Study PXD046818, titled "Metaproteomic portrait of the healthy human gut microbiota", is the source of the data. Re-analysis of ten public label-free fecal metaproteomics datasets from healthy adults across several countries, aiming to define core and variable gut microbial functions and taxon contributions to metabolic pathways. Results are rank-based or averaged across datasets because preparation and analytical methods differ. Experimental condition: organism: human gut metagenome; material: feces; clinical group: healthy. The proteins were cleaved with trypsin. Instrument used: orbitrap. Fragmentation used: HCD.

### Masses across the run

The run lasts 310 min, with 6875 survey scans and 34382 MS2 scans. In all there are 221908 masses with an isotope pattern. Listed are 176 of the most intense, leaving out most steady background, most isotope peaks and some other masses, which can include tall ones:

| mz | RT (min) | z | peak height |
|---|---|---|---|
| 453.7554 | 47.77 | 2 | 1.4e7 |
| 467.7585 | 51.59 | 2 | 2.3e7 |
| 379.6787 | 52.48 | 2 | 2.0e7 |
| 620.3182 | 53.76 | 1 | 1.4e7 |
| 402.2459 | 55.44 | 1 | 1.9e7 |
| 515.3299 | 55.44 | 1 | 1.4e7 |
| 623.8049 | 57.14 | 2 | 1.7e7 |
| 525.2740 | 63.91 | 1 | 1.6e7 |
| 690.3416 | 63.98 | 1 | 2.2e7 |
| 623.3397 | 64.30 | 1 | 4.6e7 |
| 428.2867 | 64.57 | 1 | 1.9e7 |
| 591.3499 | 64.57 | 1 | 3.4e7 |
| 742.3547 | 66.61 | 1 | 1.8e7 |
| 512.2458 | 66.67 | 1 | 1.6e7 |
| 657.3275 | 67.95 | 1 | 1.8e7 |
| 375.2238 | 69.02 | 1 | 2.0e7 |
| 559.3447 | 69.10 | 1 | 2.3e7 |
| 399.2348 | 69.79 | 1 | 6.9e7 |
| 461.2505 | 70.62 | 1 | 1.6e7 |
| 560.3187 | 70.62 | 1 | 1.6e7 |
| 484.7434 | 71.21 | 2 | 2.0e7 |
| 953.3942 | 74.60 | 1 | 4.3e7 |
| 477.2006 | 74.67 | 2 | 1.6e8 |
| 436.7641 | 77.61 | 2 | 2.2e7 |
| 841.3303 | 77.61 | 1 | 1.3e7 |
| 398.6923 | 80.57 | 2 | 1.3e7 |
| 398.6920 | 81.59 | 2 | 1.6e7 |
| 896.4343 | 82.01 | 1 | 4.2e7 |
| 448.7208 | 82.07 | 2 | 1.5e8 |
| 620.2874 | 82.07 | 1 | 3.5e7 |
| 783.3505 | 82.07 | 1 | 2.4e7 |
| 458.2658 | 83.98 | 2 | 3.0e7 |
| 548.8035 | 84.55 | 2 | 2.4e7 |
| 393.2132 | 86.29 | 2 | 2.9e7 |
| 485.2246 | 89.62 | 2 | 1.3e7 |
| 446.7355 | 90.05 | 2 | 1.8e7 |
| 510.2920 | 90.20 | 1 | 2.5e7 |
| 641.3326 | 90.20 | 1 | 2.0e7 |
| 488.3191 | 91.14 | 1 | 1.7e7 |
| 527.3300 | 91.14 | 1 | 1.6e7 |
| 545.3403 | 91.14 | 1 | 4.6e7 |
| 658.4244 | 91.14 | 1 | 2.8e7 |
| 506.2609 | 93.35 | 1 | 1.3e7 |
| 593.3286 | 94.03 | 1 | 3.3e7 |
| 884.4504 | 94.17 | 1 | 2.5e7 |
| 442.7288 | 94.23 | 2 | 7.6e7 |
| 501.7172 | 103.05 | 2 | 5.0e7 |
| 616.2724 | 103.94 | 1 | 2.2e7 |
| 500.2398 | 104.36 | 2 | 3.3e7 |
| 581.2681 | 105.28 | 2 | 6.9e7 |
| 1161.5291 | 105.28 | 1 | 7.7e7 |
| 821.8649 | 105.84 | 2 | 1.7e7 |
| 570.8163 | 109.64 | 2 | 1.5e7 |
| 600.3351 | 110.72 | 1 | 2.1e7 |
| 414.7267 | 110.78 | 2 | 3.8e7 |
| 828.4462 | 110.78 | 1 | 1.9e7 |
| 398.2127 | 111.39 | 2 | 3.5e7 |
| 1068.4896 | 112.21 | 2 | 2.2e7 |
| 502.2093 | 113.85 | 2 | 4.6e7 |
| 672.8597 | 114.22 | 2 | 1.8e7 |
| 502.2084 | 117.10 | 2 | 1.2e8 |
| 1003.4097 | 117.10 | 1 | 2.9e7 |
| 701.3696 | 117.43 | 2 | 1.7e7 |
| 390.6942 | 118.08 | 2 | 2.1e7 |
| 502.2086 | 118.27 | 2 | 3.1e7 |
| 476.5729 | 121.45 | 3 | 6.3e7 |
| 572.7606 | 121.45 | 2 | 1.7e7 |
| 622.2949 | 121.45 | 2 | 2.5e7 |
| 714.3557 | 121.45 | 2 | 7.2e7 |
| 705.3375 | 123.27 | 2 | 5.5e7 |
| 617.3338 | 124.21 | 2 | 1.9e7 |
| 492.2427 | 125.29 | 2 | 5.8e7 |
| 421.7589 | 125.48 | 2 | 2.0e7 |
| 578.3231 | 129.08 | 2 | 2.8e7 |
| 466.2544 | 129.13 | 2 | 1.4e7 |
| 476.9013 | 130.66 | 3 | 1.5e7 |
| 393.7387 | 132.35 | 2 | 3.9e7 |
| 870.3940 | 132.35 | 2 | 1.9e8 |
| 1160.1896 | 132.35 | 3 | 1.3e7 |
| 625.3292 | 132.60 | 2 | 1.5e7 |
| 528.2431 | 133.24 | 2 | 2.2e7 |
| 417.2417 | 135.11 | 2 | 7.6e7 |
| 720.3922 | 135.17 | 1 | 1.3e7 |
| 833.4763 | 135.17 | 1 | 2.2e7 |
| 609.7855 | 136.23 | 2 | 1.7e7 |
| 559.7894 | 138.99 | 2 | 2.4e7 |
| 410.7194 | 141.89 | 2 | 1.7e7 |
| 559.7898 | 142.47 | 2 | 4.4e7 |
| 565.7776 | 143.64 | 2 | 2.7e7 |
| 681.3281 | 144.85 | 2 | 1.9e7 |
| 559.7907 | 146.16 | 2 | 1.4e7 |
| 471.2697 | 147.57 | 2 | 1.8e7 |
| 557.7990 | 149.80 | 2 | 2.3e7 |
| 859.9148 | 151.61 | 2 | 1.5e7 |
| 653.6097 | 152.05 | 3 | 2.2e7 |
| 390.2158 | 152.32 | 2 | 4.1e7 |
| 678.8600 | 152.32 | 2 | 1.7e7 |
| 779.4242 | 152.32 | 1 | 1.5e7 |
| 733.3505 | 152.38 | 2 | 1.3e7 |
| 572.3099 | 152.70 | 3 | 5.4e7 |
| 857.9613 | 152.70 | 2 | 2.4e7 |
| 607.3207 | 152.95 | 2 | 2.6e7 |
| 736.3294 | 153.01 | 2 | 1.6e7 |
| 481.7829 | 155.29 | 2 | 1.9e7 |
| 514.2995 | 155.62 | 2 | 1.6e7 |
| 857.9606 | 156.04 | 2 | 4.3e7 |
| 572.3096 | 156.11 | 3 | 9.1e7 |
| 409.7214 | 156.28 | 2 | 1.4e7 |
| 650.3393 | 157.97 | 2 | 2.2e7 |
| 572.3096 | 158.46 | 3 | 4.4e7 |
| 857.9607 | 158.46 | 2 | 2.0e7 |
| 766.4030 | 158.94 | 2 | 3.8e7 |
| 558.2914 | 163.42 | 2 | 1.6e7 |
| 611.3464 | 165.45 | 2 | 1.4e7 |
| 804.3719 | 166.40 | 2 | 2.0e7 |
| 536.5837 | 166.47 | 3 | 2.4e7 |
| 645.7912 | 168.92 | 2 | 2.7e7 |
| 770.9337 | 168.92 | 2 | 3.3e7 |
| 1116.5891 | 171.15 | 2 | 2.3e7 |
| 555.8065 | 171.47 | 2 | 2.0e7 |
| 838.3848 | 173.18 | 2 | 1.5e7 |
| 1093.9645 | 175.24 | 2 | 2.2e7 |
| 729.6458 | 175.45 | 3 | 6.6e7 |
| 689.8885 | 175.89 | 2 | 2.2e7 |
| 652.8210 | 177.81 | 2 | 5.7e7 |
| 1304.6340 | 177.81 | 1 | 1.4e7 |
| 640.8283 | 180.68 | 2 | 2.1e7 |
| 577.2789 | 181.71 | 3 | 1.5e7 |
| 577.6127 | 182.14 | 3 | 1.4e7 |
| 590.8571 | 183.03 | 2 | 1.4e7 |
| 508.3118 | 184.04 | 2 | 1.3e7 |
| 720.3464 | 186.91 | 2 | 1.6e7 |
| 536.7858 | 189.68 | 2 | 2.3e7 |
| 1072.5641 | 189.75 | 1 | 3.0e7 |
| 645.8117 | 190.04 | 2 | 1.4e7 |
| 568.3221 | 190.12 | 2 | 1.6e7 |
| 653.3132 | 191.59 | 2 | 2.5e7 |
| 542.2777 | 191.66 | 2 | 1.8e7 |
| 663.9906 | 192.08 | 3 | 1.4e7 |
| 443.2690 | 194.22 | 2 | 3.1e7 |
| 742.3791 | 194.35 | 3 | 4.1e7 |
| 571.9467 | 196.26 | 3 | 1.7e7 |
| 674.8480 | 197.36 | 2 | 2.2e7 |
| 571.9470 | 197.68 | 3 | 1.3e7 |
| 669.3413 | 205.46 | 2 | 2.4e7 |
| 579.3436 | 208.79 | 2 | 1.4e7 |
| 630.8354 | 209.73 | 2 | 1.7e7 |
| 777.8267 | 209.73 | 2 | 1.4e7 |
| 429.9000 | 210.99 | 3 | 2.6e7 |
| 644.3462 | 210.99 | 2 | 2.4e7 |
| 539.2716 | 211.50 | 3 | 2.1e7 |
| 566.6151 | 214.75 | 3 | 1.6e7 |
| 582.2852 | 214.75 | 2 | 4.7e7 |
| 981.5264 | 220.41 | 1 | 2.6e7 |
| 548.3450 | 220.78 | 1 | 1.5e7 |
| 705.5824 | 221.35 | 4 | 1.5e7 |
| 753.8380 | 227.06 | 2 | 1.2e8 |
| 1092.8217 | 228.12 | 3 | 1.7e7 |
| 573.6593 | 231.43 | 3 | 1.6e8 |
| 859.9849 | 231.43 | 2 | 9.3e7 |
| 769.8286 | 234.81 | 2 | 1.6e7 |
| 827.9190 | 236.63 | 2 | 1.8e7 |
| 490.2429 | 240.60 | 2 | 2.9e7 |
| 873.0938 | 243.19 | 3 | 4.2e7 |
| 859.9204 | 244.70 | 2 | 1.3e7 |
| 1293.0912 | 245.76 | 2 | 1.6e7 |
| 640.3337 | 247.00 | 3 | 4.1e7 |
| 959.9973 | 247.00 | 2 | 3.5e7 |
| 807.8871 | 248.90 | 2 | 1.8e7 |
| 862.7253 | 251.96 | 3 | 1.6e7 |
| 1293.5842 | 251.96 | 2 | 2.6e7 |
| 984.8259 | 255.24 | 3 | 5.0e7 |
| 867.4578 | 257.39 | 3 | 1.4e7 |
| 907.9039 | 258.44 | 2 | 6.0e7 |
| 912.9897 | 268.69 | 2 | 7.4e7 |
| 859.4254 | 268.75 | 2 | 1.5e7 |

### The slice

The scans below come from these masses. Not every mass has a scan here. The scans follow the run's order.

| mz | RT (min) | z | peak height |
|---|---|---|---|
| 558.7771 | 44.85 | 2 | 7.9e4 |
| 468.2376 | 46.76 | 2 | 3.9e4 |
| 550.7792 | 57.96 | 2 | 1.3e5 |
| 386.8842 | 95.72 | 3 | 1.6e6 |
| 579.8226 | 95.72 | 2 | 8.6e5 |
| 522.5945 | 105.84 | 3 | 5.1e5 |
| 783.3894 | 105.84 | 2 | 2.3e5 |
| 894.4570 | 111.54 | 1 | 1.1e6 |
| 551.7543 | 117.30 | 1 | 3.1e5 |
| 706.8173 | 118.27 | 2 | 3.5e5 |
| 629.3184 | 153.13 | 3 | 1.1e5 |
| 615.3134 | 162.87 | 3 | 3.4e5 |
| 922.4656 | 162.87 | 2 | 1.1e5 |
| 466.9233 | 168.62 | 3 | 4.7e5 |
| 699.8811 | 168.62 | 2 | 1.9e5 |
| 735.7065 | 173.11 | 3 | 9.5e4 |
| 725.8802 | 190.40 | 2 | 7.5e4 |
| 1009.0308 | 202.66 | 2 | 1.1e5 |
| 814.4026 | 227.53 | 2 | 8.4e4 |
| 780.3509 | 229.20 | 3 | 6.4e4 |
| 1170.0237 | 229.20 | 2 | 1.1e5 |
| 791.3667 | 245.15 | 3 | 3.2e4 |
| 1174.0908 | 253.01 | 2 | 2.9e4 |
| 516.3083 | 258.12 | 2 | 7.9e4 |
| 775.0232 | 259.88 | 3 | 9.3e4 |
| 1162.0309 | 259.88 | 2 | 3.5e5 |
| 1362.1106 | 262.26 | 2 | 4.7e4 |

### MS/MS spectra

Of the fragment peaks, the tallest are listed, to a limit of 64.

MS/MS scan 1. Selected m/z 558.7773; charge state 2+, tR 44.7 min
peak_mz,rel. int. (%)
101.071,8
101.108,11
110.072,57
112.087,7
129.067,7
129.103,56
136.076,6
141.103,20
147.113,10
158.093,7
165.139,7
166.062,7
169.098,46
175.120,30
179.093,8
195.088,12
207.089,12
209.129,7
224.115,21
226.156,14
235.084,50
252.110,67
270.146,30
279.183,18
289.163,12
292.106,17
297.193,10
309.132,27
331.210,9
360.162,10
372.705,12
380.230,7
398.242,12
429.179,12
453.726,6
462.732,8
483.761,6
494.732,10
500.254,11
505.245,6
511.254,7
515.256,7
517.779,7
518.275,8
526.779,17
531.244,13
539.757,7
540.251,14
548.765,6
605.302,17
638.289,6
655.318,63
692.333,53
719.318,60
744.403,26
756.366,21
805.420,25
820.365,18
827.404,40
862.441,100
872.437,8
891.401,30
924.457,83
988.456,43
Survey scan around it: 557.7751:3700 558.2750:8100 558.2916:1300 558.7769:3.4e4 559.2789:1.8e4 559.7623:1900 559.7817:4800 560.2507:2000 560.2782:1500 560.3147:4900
Top candidate: KPATPGM(+15.99)ENR
Confidence: almost certain
Matched peaks: 924.457 [y9-CH4SO+], 655.318 [y6-CH4SO+], 719.318 [y6+], 988.456 [y9+], 827.404 [y8-CH4SO+], 175.120 [y1+], 891.401 [y8+], 270.146 [internal PAT], 756.366 [y7-CH4SO+], 279.183 [b3-H2O+], 820.365 [y7+], 526.779 [prec-CH4SO++], 226.156 [b2+], 289.163 [y2+], 398.242 [b4+], 101.108 [a1+], 360.162 [y6++], 494.732 [y9++], 297.193 [b3+], 462.732 [y9-CH4SO++], 380.230 [b4-H2O+], 209.129 [b2-NH3+], 158.093 [y1-NH3+], 112.087 [imm R-NH3]

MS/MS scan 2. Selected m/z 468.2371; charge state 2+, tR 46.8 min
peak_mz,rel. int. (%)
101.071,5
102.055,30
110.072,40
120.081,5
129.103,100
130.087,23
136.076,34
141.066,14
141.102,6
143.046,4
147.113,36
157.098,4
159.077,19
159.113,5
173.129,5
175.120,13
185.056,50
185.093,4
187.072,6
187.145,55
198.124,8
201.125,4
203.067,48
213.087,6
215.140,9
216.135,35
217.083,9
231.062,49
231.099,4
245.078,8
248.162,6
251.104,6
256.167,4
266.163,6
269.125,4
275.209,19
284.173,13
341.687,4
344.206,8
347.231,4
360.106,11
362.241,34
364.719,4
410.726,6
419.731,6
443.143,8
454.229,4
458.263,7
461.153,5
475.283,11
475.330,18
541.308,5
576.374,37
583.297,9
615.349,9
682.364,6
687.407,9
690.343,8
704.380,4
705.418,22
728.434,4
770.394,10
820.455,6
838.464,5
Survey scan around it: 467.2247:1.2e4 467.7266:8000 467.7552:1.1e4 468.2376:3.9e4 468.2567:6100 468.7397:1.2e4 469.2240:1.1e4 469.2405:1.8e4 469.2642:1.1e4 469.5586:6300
Top candidate: DDETLSKK
Confidence: almost certain
Matched peaks: 129.103 [y1-H2O+], 231.062 [b2+], 203.067 [a2+], 576.374 [y5+], 147.113 [y1+], 362.241 [y3+], 102.055 [imm E], 130.087 [y1-NH3+], 705.418 [y6+], 275.209 [y2+], 475.330 [y4+], 360.106 [b3+], 687.407 [y6-H2O+], 443.143 [b4-H2O+], 344.206 [y6-H2O++], 410.726 [y7++], 461.153 [b4+]

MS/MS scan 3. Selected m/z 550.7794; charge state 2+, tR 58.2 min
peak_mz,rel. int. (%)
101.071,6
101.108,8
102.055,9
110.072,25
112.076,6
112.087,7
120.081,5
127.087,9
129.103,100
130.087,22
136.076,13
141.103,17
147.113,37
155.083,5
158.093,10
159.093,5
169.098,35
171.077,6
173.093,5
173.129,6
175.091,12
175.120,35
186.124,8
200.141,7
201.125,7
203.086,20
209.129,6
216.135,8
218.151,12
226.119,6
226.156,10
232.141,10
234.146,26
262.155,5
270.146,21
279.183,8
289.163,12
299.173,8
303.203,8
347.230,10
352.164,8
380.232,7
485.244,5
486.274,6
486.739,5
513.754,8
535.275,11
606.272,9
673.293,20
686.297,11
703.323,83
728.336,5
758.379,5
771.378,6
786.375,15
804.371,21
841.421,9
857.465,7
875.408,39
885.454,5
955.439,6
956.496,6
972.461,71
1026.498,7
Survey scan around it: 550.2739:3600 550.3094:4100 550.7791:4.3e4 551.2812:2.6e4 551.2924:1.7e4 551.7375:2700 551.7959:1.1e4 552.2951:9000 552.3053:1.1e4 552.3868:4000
Compared with scan 1, this peptide measures about 16.00 Da lighter. Shared peaks include that scan's b2+, y1+ and y2+. Shifted by that mass, divided by the ion's charge: that scan's y6+ to 703.323, y6++ to 352.164, y7+ to 804.371, y8+ to 875.408, y9+ to 972.461.
Top candidate: KPATPGMENR
Confidence: almost certain
Matched peaks: 703.323 [y6+], 972.461 [y9+], 875.408 [y8+], 175.120 [y1+], 270.146 [internal PAT], 804.371 [y7+], 289.163 [y2+], 686.297 [y6-NH3+], 158.093 [y1-NH3+], 226.156 [b2+], 606.272 [y5+], 102.055 [imm E], 279.183 [b3-H2O+], 352.164 [y6++], 101.108 [a1+], 112.087 [imm R-NH3], 380.232 [b4-H2O+], 209.129 [b2-NH3+], 955.439 [y9-NH3+], 486.739 [y9++]

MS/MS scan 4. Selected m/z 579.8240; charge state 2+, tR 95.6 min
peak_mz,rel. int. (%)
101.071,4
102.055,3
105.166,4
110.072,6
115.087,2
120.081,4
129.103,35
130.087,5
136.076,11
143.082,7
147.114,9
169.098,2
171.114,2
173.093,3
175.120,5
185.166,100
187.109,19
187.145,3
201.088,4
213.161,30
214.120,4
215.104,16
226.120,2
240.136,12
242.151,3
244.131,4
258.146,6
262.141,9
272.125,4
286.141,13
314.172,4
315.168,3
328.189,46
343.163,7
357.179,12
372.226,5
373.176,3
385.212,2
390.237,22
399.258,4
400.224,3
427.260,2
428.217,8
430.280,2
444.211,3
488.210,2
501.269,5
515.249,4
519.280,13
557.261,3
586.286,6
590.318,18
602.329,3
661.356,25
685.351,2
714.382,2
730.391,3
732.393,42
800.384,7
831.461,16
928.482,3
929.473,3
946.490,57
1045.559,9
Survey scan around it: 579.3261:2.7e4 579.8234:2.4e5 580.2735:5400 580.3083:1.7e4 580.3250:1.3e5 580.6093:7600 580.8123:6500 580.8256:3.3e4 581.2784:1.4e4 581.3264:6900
Top candidate: LVDVAAAEKDK
Confidence: almost certain
Matched peaks: 185.166 [a2+], 946.490 [y9+], 328.189 [b3+], 732.393 [y7+], 129.103 [y1-H2O+], 213.161 [b2+], 661.356 [y6+], 390.237 [y3+], 187.109 [internal VD-CO], 590.318 [y5+], 215.104 [internal VD], 831.461 [y8+], 519.280 [y4+], 286.141 [internal DVA], 240.136 [internal EK-H2O], 357.179 [internal DVAA], 262.141 [y2+], 1045.559 [y10+], 147.114 [y1+], 143.082 [internal AA], 343.163 [internal AAAE], 258.146 [internal EK], 130.087 [y1-NH3+], 501.269 [y4-H2O+], 372.226 [y3-H2O+], 244.131 [y2-H2O+], 214.120 [internal AAA], 201.088 [internal AE], 314.172 [internal VDV], 272.125 [internal AAE], 373.176 [internal EKD], 444.211 [internal AEKD], 400.224 [internal AAEK], 928.482 [y9-H2O+], 102.055 [imm E], 242.151 [internal VAA], 173.093 [internal AE-CO], 115.087 [internal AA-CO], 714.382 [y7-H2O+], 427.260 [b4+], 171.114 [internal VA], 385.212 [internal VDVA]

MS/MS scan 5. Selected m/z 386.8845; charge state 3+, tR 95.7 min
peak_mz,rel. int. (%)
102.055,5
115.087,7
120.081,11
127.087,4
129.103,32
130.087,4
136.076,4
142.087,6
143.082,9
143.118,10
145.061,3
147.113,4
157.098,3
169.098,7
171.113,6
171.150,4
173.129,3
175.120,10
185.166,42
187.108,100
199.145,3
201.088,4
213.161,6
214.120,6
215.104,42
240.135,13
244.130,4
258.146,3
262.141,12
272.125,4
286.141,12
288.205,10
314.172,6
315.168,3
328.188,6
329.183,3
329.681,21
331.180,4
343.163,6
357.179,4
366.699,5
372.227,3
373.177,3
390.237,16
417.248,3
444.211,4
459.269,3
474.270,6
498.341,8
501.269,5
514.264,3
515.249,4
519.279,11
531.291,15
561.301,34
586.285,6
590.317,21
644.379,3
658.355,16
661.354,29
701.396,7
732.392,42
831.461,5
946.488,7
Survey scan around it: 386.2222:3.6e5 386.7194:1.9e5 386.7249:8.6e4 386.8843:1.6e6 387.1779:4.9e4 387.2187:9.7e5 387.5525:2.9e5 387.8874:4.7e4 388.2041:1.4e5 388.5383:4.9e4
Same neutral mass as scan 4, at another charge and at about the same time. The peaks in common include that scan's y2+, y3+, y4+, y5+, y6+, y7+, y8+ and y9+.
Top candidate: LVDVAAAEKDK
Confidence: almost certain
Matched peaks: 187.108 [y3-NH3++], 215.104 [internal VD], 732.392 [y7+], 185.166 [a2+], 129.103 [y1-H2O+], 661.354 [y6+], 590.317 [y5+], 390.237 [y3+], 240.135 [internal EK-H2O], 286.141 [internal DVA], 262.141 [y2+], 519.279 [y4+], 143.118 [internal VA-CO], 143.082 [internal AA], 946.488 [y9+], 115.087 [internal AA-CO], 213.161 [b2+], 328.188 [b3+], 214.120 [internal AAA], 343.163 [internal AAAE], 171.113 [internal VA], 314.172 [internal VDV], 501.269 [y4-H2O+], 102.055 [imm E], 831.461 [y8+], 366.699 [y7++], 444.211 [internal AEKD], 147.113 [y1+], 357.179 [internal DVAA], 331.180 [y6++], 272.125 [internal AAE], 130.087 [y1-NH3+], 201.088 [internal AE], 244.130 [y2-H2O+], 258.146 [internal EK], 329.183 [internal AEK], 372.227 [y3-H2O+]

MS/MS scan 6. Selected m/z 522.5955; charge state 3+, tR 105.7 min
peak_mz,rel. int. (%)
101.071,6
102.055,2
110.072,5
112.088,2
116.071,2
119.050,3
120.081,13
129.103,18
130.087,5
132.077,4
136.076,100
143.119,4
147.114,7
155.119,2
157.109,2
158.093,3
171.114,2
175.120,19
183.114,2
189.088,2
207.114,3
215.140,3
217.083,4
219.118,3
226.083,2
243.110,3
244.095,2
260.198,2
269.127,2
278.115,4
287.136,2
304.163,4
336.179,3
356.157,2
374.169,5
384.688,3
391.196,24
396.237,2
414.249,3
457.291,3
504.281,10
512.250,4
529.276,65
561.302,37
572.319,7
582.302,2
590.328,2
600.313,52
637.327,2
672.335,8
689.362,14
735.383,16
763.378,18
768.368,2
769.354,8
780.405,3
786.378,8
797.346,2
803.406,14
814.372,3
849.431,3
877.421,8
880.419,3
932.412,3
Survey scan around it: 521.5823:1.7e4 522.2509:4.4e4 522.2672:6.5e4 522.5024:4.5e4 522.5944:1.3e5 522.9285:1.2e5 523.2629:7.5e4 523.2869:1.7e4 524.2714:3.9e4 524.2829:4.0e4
Top candidate: RIGSDAYNQGLSER
Confidence: almost certain
Matched peaks: 136.076 [imm Y], 529.276 [b5+], 600.313 [b6+], 561.302 [y5+], 391.196 [y3+], 175.120 [y1+], 763.378 [b7+], 735.383 [a7+], 689.362 [y6+], 803.406 [y7+], 504.281 [y4+], 672.335 [y6-NH3+], 786.378 [y7-NH3+], 877.421 [b8+], 572.319 [a6+], 101.071 [imm Q], 374.169 [y3-NH3+], 304.163 [y2+], 143.119 [internal IG-CO], 278.115 [internal YN], 512.250 [b5-NH3+], 217.083 [internal SE], 849.431 [a8+], 158.093 [y1-NH3+], 243.110 [internal NQ], 336.179 [y6-H2O++], 414.249 [b4+], 189.088 [internal SE-CO], 102.055 [imm E], 112.088 [imm R-NH3], 287.136 [y2-NH3+], 582.302 [b6-H2O+], 171.114 [internal IG], 157.109 [y1-H2O+], 396.237 [b4-H2O+]

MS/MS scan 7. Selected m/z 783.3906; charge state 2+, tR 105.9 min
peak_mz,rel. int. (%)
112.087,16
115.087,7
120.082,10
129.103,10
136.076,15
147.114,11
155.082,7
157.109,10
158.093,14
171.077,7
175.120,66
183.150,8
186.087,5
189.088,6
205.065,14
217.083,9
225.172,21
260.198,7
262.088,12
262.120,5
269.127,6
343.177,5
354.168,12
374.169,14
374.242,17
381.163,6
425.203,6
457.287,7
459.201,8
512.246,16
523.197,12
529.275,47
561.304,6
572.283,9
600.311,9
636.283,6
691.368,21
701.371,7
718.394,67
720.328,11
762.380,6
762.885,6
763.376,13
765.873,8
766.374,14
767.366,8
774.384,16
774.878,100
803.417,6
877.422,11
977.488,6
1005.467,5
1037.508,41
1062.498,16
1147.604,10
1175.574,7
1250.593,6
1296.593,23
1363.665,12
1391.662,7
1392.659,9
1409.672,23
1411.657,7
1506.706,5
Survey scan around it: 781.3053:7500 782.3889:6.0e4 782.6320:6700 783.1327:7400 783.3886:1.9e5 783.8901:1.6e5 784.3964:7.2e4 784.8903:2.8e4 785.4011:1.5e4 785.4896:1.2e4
Same neutral mass as scan 6, in a different charge state and at about the same time. Recurring here: that scan's b5+, b6+, b7+, b8+, y1+ and y5+.
Top candidate: RIGSDAYNQGLSER
Confidence: almost certain
Matched peaks: 774.878 [prec-NH3++], 175.120 [y1+], 529.275 [b5+], 1037.508 [y9+], 1296.593 [y12+], 1409.672 [y13+], 774.384 [prec-H2O++], 512.246 [b5-NH3+], 112.087 [imm R-NH3], 1062.498 [b10+], 136.076 [imm Y], 158.093 [y1-NH3+], 374.169 [y3-NH3+], 763.376 [b7+], 1363.665 [a13+], 877.422 [b8+], 157.109 [y1-H2O+], 1392.659 [y13-NH3+], 600.311 [b6+], 217.083 [internal SE], 1391.662 [b13+], 1175.574 [b11+], 561.304 [y5+], 189.088 [internal SE-CO], 977.488 [a9+], 186.087 [internal QG], 1005.467 [b9+]

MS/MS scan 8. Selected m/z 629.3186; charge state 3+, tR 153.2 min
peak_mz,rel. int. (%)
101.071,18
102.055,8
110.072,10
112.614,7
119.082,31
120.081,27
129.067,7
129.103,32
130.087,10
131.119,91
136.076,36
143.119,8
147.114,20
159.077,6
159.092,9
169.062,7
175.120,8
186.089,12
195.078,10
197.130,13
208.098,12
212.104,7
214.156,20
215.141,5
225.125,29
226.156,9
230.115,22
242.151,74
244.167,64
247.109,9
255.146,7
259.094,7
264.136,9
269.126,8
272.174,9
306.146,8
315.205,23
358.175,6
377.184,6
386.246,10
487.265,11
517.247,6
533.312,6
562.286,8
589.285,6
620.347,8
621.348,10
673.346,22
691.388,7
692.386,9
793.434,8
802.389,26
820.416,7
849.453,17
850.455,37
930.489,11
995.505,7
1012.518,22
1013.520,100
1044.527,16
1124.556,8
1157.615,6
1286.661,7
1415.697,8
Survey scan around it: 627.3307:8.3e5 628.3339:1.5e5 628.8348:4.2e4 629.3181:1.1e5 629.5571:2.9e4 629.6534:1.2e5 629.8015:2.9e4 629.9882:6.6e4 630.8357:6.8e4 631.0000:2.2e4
Top candidate: TQQIEELNKEWTNPR
Confidence: almost certain
Matched peaks: 802.389 [y6+], 230.115 [b2+], 673.346 [y5+], 101.071 [imm Q], 1044.527 [y8+], 930.489 [y7+], 487.265 [y4+], 159.092 [imm W], 272.174 [y2+], 1415.697 [y11+], 175.120 [y1+], 102.055 [imm E], 820.416 [y13-NH3++], 255.146 [y2-NH3+], 1286.661 [y10+], 212.104 [b2-H2O+], 1157.615 [y9+], 358.175 [b3+]

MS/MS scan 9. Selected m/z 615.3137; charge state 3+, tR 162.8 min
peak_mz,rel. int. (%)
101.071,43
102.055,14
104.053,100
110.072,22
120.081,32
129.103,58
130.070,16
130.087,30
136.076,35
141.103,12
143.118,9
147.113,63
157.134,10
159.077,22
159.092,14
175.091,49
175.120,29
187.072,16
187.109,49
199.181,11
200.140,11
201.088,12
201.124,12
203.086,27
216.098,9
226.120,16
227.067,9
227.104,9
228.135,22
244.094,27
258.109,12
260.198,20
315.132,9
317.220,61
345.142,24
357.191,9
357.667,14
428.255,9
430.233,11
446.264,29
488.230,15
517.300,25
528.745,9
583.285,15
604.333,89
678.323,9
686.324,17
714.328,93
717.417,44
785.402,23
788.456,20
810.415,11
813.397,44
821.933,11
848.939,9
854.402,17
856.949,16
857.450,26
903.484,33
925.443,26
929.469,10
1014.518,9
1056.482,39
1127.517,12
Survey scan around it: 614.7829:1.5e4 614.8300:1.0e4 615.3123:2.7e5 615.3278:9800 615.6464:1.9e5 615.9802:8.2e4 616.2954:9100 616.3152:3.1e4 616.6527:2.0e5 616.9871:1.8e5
Top candidate: MAERPEVQDALSAEGLK
Confidence: almost certain
Matched peaks: 104.053 [imm M], 714.328 [b6+], 604.333 [y6+], 147.113 [y1+], 317.220 [y3+], 129.103 [y1-H2O+], 175.091 [a2+], 813.397 [b7+], 717.417 [y7+], 101.071 [imm Q], 1056.482 [b9+], 903.484 [y9+], 130.087 [y1-NH3+], 446.264 [y4+], 203.086 [b2+], 244.094 [internal QD], 857.450 [y16++ iso1], 517.300 [y5+], 345.142 [internal SAEG], 785.402 [a7+], 228.135 [internal VQ], 159.077 [internal SA], 788.456 [y8+], 260.198 [y2+], 856.949 [y16++], 187.072 [internal DA], 488.230 [b4+], 357.667 [b6++], 102.055 [imm E], 201.124 [internal LS], 1127.517 [b10+], 258.109 [internal AEG], 201.088 [internal AE], 200.140 [internal VQ-CO], 357.191 [internal AER], 227.104 [internal PE], 216.098 [internal QD-CO], 528.745 [b9++], 428.255 [y4-H2O+], 1014.518 [y10-NH3+], 315.132 [internal QDA]

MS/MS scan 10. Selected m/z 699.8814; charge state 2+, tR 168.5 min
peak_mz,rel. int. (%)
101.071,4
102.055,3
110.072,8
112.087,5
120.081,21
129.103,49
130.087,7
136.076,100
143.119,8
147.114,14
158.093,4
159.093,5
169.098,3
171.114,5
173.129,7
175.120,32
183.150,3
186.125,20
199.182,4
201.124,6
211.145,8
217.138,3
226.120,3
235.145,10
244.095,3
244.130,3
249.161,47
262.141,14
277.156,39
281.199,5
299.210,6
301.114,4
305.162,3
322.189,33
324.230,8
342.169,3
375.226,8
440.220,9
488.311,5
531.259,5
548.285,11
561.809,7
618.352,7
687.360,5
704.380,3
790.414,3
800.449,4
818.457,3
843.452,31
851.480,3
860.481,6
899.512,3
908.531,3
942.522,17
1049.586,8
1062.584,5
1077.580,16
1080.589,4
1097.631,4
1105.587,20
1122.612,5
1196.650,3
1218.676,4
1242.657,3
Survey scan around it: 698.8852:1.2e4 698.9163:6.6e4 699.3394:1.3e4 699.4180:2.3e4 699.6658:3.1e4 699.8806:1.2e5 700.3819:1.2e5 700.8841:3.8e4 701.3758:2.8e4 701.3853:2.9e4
Top candidate: YLYVGVRPEFR
Confidence: almost certain
Matched peaks: 136.076 [imm Y], 249.161 [a2+], 277.156 [b2+], 322.189 [y2+], 175.120 [y1+], 843.452 [y7-NH3+], 120.081 [imm F], 1105.587 [y9-NH3+], 942.522 [y8-NH3+], 1077.580 [b9+], 548.285 [y4+], 440.220 [b3+], 1049.586 [a9+], 561.809 [y9++], 618.352 [y10++], 860.481 [y7+], 531.259 [y4-NH3+], 112.087 [imm R-NH3], 1122.612 [y9+], 687.360 [y5-NH3+], 158.093 [y1-NH3+], 1218.676 [y10-NH3+], 102.055 [imm E], 851.480 [b7+], 305.162 [y2-NH3+], 704.380 [y5+]

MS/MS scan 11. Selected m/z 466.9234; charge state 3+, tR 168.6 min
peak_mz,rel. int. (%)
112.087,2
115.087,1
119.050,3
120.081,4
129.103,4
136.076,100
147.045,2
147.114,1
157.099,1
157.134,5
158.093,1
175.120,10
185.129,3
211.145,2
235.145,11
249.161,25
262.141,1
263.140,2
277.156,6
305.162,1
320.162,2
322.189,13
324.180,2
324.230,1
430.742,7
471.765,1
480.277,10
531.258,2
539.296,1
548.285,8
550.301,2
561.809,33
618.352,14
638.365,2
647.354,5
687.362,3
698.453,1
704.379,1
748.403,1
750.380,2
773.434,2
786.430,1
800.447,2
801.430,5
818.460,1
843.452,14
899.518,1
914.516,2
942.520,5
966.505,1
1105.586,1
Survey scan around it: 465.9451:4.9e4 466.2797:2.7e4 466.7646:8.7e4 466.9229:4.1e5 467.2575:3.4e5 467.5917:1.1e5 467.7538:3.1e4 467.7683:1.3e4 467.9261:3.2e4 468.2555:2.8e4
The same neutral mass as scan 10, in a different charge state and at about the same time. Recurring here: that scan's b2+, y1+, y2+, y4+, y9++ and y10++.
Top candidate: YLYVGVRPEFR
Confidence: almost certain
Matched peaks: 136.076 [imm Y], 561.809 [y9++], 249.161 [a2+], 843.452 [y7-NH3+], 618.352 [y10++], 322.189 [y2+], 235.145 [internal YV-CO], 480.277 [y8++], 175.120 [y1+], 548.285 [y4+], 430.742 [y7++], 277.156 [b2+], 942.520 [y8-NH3+], 129.103 [internal VG-CO], 120.081 [imm F], 687.362 [y5-NH3+], 263.140 [internal YV], 112.087 [imm R-NH3], 320.162 [internal YVG], 531.258 [y4-NH3+], 786.430 [y6-NH3+], 158.093 [y1-NH3+], 305.162 [y2-NH3+], 471.765 [y8-NH3++], 157.099 [internal VG], 1105.586 [y9-NH3+]

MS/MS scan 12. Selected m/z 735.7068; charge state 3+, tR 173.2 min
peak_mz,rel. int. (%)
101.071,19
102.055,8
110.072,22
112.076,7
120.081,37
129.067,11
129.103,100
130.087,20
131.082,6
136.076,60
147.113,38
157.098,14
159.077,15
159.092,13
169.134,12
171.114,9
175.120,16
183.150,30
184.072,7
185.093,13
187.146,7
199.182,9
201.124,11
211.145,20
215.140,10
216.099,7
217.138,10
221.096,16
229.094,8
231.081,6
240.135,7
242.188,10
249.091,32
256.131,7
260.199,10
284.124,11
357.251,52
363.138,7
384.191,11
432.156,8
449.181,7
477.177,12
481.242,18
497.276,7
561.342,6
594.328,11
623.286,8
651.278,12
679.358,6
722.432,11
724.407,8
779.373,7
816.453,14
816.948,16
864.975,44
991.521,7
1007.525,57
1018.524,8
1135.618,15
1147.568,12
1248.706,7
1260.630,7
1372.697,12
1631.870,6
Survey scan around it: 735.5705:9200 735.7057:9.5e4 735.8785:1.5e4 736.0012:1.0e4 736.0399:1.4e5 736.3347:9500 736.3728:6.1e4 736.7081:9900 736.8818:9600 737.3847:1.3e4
Top candidate: M(+15.99)TNNPPSAQIKPGEYGFPLK
Confidence: about even
Could also be: M(+15.99)TNNPPSAQIKPGEYGFPIK [about even]
The sequence fits with Ile and with Leu.
Matched peaks for the leading candidate: 129.103 [y1-H2O+], 136.076 [imm Y], 1007.525 [y9+], 357.251 [y3+], 864.975 [y16++], 147.113 [y1+], 120.081 [imm F], 249.091 [b2+], 183.150 [internal PL-CO], 130.087 [y1-NH3+], 211.145 [internal PL], 101.071 [imm Q], 481.242 [internal PPSAQ], 221.096 [a2+], 816.948 [y15++ iso1], 1135.618 [y10+], 159.077 [internal SA], 816.453 [y15++], 185.093 [b2-CH4SO+], 651.278 [internal PGEYGF], 477.177 [b4+], 384.191 [internal PSAQ], 284.124 [internal PGE], 594.328 [internal PPSAQI], 242.188 [y2-H2O+], 260.199 [y2+], 724.407 [y6+], 229.094 [internal NN], 102.055 [imm E], 497.276 [internal PSAQI], 1248.706 [y11+], 363.138 [b3+], 256.131 [internal PSA], 449.181 [a4+], 216.099 [internal TN], 231.081 [b2-H2O+], 561.342 [y5+], 131.082 [internal SA-CO]

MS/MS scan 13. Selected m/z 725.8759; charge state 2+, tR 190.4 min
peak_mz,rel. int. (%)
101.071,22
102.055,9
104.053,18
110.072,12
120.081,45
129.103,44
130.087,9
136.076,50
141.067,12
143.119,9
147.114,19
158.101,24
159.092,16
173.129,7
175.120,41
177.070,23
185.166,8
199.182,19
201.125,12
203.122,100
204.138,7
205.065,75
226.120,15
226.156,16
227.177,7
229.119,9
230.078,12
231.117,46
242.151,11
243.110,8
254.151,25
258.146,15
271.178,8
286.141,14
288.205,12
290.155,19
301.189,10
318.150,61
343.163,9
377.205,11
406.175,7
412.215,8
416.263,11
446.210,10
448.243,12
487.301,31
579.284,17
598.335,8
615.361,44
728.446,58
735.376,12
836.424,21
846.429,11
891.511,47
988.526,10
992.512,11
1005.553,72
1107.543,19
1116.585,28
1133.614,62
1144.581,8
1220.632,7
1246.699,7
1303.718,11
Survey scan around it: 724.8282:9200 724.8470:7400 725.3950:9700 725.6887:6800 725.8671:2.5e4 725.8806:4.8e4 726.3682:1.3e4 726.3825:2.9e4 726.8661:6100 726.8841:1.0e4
Top candidate: M(+15.99)GLQNYLQAQIR
Confidence: almost certain
Matched peaks: 205.065 [b2+], 1005.553 [y8+], 1133.614 [y9+], 318.150 [b3+], 728.446 [y6+], 136.076 [imm Y], 891.511 [y7+], 615.361 [y5+], 175.120 [y1+], 487.301 [y4+], 1116.585 [y9-NH3+], 254.151 [b3-CH4SO+], 177.070 [a2+], 101.071 [imm Q], 290.155 [a3+], 104.053 [imm M], 288.205 [y2+], 141.067 [b2-CH4SO+], 416.263 [y3+], 1303.718 [y11+], 242.151 [internal LQ], 988.526 [y8-NH3+], 446.210 [b4+], 271.178 [y2-NH3+], 243.110 [internal QN], 598.335 [y5-NH3+], 406.175 [internal QNY], 1246.699 [y10+]

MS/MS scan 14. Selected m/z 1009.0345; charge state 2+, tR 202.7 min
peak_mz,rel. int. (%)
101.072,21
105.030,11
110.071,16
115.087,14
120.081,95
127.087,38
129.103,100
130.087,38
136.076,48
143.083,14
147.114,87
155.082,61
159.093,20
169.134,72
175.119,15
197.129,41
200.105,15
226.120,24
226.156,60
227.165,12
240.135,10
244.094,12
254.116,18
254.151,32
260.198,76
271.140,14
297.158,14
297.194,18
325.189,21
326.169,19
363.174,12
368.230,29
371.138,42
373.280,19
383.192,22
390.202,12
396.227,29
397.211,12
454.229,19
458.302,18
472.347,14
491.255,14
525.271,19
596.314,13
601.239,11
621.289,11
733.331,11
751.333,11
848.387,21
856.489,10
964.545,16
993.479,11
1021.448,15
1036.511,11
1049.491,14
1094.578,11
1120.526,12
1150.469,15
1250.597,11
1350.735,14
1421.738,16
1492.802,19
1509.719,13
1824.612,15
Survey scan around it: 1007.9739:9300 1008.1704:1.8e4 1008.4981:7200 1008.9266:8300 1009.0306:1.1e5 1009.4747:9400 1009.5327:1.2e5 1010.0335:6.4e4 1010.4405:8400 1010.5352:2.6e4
Top candidate: AAGPVEAAEEKTEFDVILK
Confidence: almost certain
Matched peaks: 129.103 [y1-H2O+], 120.081 [imm F], 147.114 [y1+], 260.198 [y2+], 130.087 [y1-NH3+], 254.151 [internal GPV], 396.227 [b5+], 368.230 [a5+], 226.120 [internal AGP], 325.189 [internal AGPV], 373.280 [y3+], 1492.802 [y13+], 525.271 [b6+], 964.545 [y8+], 1421.738 [y12+], 200.105 [b3+], 297.158 [b4+], 115.087 [a2+], 143.083 [b2+], 472.347 [y4+], 1350.735 [y11+], 596.314 [b7+], 397.211 [internal PVEA], 1036.511 [b11-NH3+]

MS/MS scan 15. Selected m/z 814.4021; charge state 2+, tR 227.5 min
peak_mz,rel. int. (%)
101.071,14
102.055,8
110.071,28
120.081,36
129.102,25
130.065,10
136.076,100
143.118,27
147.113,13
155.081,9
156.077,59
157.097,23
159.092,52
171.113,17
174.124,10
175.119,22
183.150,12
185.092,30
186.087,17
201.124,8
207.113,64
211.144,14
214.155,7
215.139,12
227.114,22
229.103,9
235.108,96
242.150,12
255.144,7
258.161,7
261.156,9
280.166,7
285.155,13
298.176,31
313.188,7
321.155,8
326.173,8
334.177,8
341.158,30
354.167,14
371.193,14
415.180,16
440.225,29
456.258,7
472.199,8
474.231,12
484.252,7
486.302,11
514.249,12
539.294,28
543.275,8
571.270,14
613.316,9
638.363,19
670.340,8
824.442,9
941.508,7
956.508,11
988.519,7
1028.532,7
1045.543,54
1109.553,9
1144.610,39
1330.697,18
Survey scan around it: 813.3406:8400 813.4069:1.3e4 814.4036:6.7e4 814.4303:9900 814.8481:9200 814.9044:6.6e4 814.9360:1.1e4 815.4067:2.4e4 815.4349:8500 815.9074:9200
Top candidate: YAVGQGPMWVVVNAH
Confidence: almost certain
Matched peaks: 136.076 [imm Y], 235.108 [b2+], 207.113 [a2+], 156.077 [y1+], 159.092 [imm W], 341.158 [y3+], 440.225 [y4+], 539.294 [y5+], 110.071 [imm H], 143.118 [internal AV-CO], 129.102 [internal VG-CO], 157.097 [internal VG], 227.114 [y2+], 638.363 [y6+], 186.087 [internal GQ], 171.113 [internal AV], 415.180 [internal PMW], 101.071 [imm Q], 285.155 [internal VGQ], 514.249 [internal PMWV], 155.081 [internal GP], 824.442 [y7+], 1109.553 [y10+], 613.316 [internal PMWVV], 229.103 [internal PM], 472.199 [internal GPMW], 334.177 [b3+], 313.188 [internal VVN]

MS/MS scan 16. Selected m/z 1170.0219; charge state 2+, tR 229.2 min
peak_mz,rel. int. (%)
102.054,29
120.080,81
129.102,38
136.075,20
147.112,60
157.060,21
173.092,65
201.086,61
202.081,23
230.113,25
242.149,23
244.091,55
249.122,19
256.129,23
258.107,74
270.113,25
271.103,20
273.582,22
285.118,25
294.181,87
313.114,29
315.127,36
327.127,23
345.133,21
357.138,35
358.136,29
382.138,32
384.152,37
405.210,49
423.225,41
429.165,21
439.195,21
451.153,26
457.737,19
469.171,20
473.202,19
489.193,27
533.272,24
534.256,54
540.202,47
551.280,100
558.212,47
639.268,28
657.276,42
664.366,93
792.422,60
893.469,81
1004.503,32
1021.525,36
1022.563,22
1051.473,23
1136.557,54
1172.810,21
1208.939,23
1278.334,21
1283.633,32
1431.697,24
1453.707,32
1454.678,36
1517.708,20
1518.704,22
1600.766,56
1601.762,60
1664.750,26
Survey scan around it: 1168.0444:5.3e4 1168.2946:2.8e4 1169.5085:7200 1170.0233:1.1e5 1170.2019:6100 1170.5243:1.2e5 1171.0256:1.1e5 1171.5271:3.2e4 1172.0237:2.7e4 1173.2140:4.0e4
Top candidate: AEGGSSSVFSM(+15.99)FDQTQIQEFK
Confidence: almost certain
Matched peaks: 551.280 [y4+], 664.366 [y5+], 294.181 [y2+], 120.080 [imm F], 893.469 [y7+], 258.107 [b3+], 173.092 [a2+], 201.086 [b2+], 1601.762 [y13-CH4SO+ iso1], 147.112 [y1+], 792.422 [y6+], 1600.766 [y13-CH4SO+], 244.091 [internal DQ], 1136.557 [y9+], 534.256 [y4-NH3+], 405.210 [y3-H2O+], 558.212 [b7-H2O+], 657.276 [b8-H2O+], 423.225 [y3+], 129.102 [y1-H2O+], 384.152 [b5-H2O+], 315.127 [b4+], 1021.525 [y8+], 1004.503 [y8-NH3+], 1283.633 [y10+], 102.054 [imm E], 489.193 [b6+], 1664.750 [y13+], 230.113 [a3+], 533.272 [y4-H2O+], 202.081 [internal GGS], 242.149 [internal QI], 1518.704 [y12+ iso1], 1517.708 [y12+]

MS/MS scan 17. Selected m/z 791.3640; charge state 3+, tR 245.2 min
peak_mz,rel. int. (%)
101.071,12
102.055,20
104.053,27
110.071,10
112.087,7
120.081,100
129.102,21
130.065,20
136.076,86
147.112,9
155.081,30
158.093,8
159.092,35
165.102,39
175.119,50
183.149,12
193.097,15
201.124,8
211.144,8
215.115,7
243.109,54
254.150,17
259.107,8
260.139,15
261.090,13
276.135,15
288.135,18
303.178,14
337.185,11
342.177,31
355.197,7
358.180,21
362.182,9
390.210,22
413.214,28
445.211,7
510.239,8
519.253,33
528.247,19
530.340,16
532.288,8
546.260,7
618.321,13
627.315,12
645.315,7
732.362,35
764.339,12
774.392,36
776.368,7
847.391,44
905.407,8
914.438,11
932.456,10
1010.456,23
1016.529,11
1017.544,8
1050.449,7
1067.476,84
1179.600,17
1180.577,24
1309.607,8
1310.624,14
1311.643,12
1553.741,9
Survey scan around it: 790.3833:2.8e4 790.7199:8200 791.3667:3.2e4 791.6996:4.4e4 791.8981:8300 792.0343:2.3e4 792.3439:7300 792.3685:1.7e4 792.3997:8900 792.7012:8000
Top candidate: WTPIM(+15.99)STVMEIGYDNVESQR
Confidence: highly likely
Matched peaks: 136.076 [imm Y], 1067.476 [y9+], 175.119 [y1+], 847.391 [y7+], 159.092 [imm W], 732.362 [y6+], 519.253 [y4+], 104.053 [imm M], 1010.456 [y8+], 390.210 [y3+], 358.180 [internal PIM(+15.99)], 102.055 [imm E], 288.135 [b2+], 260.139 [a2+], 303.178 [y2+], 618.321 [y5+], 261.090 [internal ME], 101.071 [imm Q], 183.149 [internal PI-CO], 914.438 [b8-H2O+], 932.456 [b8+], 1309.607 [y11+], 201.124 [internal TV], 158.093 [y1-NH3+], 211.144 [internal PI], 112.087 [imm R-NH3], 445.211 [internal PIM(+15.99)S], 1050.449 [y9-NH3+], 546.260 [internal PIM(+15.99)ST]

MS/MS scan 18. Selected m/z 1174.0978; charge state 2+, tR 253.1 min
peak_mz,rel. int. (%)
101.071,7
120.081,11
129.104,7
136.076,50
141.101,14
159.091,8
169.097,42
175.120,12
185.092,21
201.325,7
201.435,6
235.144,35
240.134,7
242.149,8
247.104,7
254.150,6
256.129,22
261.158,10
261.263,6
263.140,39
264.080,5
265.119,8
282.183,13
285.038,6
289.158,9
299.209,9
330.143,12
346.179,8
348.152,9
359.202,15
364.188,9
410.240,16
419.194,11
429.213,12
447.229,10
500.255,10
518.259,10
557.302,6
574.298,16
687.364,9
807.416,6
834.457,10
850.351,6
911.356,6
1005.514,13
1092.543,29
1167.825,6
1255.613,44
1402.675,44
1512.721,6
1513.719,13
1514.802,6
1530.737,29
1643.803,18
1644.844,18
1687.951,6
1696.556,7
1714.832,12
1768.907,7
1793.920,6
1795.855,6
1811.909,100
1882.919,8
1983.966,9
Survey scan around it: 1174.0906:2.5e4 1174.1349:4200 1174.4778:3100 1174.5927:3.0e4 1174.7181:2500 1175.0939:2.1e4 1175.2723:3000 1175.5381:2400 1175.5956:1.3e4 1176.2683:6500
Top candidate: VYTTAPALQFYSGNFLGGTPSR
Confidence: almost certain
Matched peaks: 1811.909 [y17+], 136.076 [imm Y], 1402.675 [y13+], 1255.613 [b11+], 169.097 [internal AP], 263.140 [b2+], 235.144 [a2+], 1530.737 [y14+], 1092.543 [y11+], 256.129 [internal GTP], 185.092 [internal PS], 1643.803 [y15+], 410.240 [internal PALQ], 574.298 [y6+], 359.202 [y3+], 141.101 [internal AP-CO], 282.183 [internal PAL], 1005.514 [y10+], 1513.719 [b14+], 175.120 [y1+], 1714.832 [y16+], 120.081 [imm F], 447.229 [b4-H2O+], 834.457 [y8+], 261.158 [internal FL], 500.255 [y5-NH3+], 518.259 [b5-H2O+], 1983.966 [y19+], 364.188 [b3+], 242.149 [internal LQ], 265.119 [internal YT], 346.179 [b3-H2O+], 1882.919 [y18+], 240.134 [internal APA], 101.071 [imm Q], 1512.721 [y14-H2O+], 1793.920 [y17-H2O+]

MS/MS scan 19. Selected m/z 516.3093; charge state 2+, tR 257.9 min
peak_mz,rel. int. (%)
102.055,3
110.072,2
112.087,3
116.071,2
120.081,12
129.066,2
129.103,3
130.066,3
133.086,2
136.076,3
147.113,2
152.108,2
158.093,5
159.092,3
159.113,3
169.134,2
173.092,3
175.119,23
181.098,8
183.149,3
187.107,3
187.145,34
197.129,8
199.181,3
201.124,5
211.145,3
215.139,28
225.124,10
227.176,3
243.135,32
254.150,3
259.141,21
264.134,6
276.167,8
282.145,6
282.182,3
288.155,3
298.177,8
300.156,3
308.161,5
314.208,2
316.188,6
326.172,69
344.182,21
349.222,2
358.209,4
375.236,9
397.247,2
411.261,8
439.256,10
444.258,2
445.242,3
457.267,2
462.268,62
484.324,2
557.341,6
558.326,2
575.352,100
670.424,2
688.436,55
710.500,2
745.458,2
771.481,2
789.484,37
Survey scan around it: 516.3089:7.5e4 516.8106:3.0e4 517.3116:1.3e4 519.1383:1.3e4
Top candidate: (+27.99)-TLTLLSVTR
Confidence: highly likely
Matched peaks: 575.352 [y5+], 326.172 [b3-H2O+], 462.268 [y4+], 688.436 [y6+], 789.484 [y7+], 243.135 [b2+], 215.139 [a2+], 175.119 [y1+], 344.182 [b3+], 259.141 [y2-NH3+], 225.124 [b2-H2O+], 439.256 [b4-H2O+], 375.236 [y3+], 276.167 [y2+], 316.188 [a3+], 557.341 [y5-H2O+], 158.093 [y1-NH3+], 201.124 [internal LS], 358.209 [y3-NH3+], 199.181 [internal LL-CO], 445.242 [y4-NH3+], 187.107 [internal SV], 159.113 [internal SV-CO], 227.176 [internal LL], 102.055 [a1+], 288.155 [internal SVT], 112.087 [imm R-NH3], 670.424 [y6-H2O+], 558.326 [y5-NH3+], 444.258 [y4-H2O+], 771.481 [y7-H2O+], 457.267 [b4+], 314.208 [internal LLS]

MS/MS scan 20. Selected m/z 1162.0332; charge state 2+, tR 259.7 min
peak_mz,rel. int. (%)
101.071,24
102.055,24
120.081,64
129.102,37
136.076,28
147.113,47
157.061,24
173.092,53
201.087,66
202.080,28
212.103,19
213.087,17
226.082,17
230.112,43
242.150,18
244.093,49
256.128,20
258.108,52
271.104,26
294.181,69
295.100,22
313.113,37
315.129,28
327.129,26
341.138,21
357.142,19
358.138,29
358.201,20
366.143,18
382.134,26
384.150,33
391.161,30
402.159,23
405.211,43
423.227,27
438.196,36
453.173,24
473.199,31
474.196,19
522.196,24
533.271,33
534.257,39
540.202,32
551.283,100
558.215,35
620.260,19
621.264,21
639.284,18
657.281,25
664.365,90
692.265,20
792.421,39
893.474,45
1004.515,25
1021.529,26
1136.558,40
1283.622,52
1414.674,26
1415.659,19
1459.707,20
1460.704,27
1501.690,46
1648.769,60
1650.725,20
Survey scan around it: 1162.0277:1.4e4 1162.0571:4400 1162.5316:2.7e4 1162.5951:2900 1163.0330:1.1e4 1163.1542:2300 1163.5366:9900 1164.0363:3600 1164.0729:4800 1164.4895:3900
Against scan 16, this peptide measures about 15.98 Da lighter. Recurring here: scan 16's y3+, y4+, y5+, y6+, y7+, y8+, y9+ and y10+. Shifted by that mass: that scan's y13+ to 1648.769.
Top candidate: AEGGSSSVFSMFDQTQIQEFK
Confidence: almost certain
Matched peaks: 551.283 [y4+], 664.365 [y5+], 294.181 [y2+], 201.087 [b2+], 120.081 [imm F], 1648.769 [y13+], 173.092 [a2+], 1283.622 [y10+], 258.108 [b3+], 244.093 [internal DQ], 147.113 [y1+], 1501.690 [y12+], 893.474 [y7+], 230.112 [a3+], 405.211 [y3-H2O+], 1136.558 [y9+], 792.421 [y6+], 534.257 [y4-NH3+], 129.102 [y1-H2O+], 558.215 [b7-H2O+], 384.150 [b5-H2O+], 533.271 [y4-H2O+], 473.199 [internal DQTQ], 391.161 [internal FDQ], 202.080 [internal GGS], 315.129 [b4+], 423.227 [y3+], 1414.674 [y11+], 1021.529 [y8+], 657.281 [b8-H2O+], 1004.515 [y8-NH3+], 101.071 [imm Q], 102.055 [imm E], 402.159 [b5+], 242.150 [internal QI]

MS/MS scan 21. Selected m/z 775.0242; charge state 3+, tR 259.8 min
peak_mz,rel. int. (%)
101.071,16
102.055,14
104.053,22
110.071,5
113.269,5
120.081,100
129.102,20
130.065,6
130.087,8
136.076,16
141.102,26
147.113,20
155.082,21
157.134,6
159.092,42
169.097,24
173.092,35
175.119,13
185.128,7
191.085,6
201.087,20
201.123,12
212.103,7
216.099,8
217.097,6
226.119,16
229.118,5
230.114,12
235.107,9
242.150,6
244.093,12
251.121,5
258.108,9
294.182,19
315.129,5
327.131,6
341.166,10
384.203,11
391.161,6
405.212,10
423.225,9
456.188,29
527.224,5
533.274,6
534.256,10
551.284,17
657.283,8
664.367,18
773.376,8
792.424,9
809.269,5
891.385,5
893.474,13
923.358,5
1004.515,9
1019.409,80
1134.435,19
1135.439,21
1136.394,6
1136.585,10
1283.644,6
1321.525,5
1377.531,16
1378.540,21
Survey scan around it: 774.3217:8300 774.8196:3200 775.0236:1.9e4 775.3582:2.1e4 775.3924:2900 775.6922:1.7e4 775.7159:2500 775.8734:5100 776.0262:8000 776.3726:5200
Same neutral mass as scan 20, in a different charge state and at about the same time. The peaks in common include scan 20's b4+, y1+, y2+, y3+, y4+, y5+, y6+ and y7+.
Top candidate: AEGGSSSVFSMFDQTQIQEFK
Confidence: almost certain
Matched peaks: 120.081 [imm F], 173.092 [a2+], 104.053 [imm M], 147.113 [y1+], 129.102 [y1-H2O+], 201.087 [b2+], 294.182 [y2+], 664.367 [y5+], 551.284 [y4+], 101.071 [imm Q], 102.055 [imm E], 893.474 [y7+], 244.093 [internal EGG], 230.114 [a3+], 405.212 [y3-H2O+], 534.256 [y4-NH3+], 258.108 [b3+], 1004.515 [y8-NH3+], 792.424 [y6+], 423.225 [y3+], 130.087 [y1-NH3+], 657.283 [b8-H2O+], 533.274 [y4-H2O+], 391.161 [internal FDQ], 891.385 [b10-H2O+], 315.129 [b4+]

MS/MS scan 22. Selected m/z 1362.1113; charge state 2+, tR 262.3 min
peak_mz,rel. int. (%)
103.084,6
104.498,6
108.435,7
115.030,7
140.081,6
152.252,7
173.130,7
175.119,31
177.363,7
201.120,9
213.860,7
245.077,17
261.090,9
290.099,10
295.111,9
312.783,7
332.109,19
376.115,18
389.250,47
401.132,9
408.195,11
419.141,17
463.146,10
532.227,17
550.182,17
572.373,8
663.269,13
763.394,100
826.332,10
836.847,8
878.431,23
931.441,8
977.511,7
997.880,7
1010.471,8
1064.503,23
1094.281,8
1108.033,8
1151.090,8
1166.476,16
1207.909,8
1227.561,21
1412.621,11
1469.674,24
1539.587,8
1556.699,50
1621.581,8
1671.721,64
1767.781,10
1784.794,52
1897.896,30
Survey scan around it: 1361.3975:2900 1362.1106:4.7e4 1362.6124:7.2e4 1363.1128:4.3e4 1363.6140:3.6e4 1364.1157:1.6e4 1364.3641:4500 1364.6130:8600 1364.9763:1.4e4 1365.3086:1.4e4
Top candidate: LSSDEMYLLDSGGQYWDGTTDITR
Confidence: almost certain
Matched peaks: 763.394 [y7+], 1671.721 [y15+], 1784.794 [y16+], 1556.699 [y14+], 389.250 [y3+], 175.119 [y1+], 1897.896 [y17+], 1469.674 [y13+], 878.431 [y8+], 1064.503 [y9+], 1227.561 [y10+], 332.109 [internal SDE], 376.115 [internal DEM], 532.227 [b5+], 245.077 [internal DE], 419.141 [internal SSDE], 663.269 [b6+], 1412.621 [y12+], 408.195 [internal MYL], 826.332 [b7+], 1767.781 [y16-NH3+], 290.099 [internal SSD], 463.146 [internal SDEM], 261.090 [internal EM], 295.111 [internal MY], 201.120 [b2+], 173.130 [a2+]

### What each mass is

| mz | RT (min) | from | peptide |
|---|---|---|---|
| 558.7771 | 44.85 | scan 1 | KPATPGM(+15.99)ENR |
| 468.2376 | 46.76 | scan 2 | DDETLSKK |
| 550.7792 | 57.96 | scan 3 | KPATPGMENR |
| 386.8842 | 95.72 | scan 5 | LVDVAAAEKDK |
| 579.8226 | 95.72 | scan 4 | LVDVAAAEKDK |
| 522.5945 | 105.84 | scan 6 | RIGSDAYNQGLSER |
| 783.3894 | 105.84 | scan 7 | RIGSDAYNQGLSER |
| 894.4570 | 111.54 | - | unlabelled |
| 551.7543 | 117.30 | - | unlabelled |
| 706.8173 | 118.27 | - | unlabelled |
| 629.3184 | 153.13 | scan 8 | TQQIEELNKEWTNPR |
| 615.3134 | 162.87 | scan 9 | MAERPEVQDALSAEGLK |
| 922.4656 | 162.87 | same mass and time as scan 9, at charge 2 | MAERPEVQDALSAEGLK |
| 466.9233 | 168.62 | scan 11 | YLYVGVRPEFR |
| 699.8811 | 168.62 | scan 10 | YLYVGVRPEFR |
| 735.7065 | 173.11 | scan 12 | M(+15.99)TNNPPSAQIKPGEYGFPLK (I or L uncertain) |
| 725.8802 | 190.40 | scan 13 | M(+15.99)GLQNYLQAQIR |
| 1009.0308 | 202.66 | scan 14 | AAGPVEAAEEKTEFDVILK |
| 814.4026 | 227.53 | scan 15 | YAVGQGPMWVVVNAH |
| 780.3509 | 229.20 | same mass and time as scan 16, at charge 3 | AEGGSSSVFSM(+15.99)FDQTQIQEFK |
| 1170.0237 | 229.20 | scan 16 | AEGGSSSVFSM(+15.99)FDQTQIQEFK |
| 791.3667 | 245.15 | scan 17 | WTPIM(+15.99)STVMEIGYDNVESQR |
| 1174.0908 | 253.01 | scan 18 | VYTTAPALQFYSGNFLGGTPSR |
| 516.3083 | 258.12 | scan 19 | (+27.99)-TLTLLSVTR |
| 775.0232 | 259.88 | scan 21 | AEGGSSSVFSMFDQTQIQEFK |
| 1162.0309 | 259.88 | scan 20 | AEGGSSSVFSMFDQTQIQEFK |
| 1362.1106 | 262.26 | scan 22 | LSSDEMYLLDSGGQYWDGTTDITR |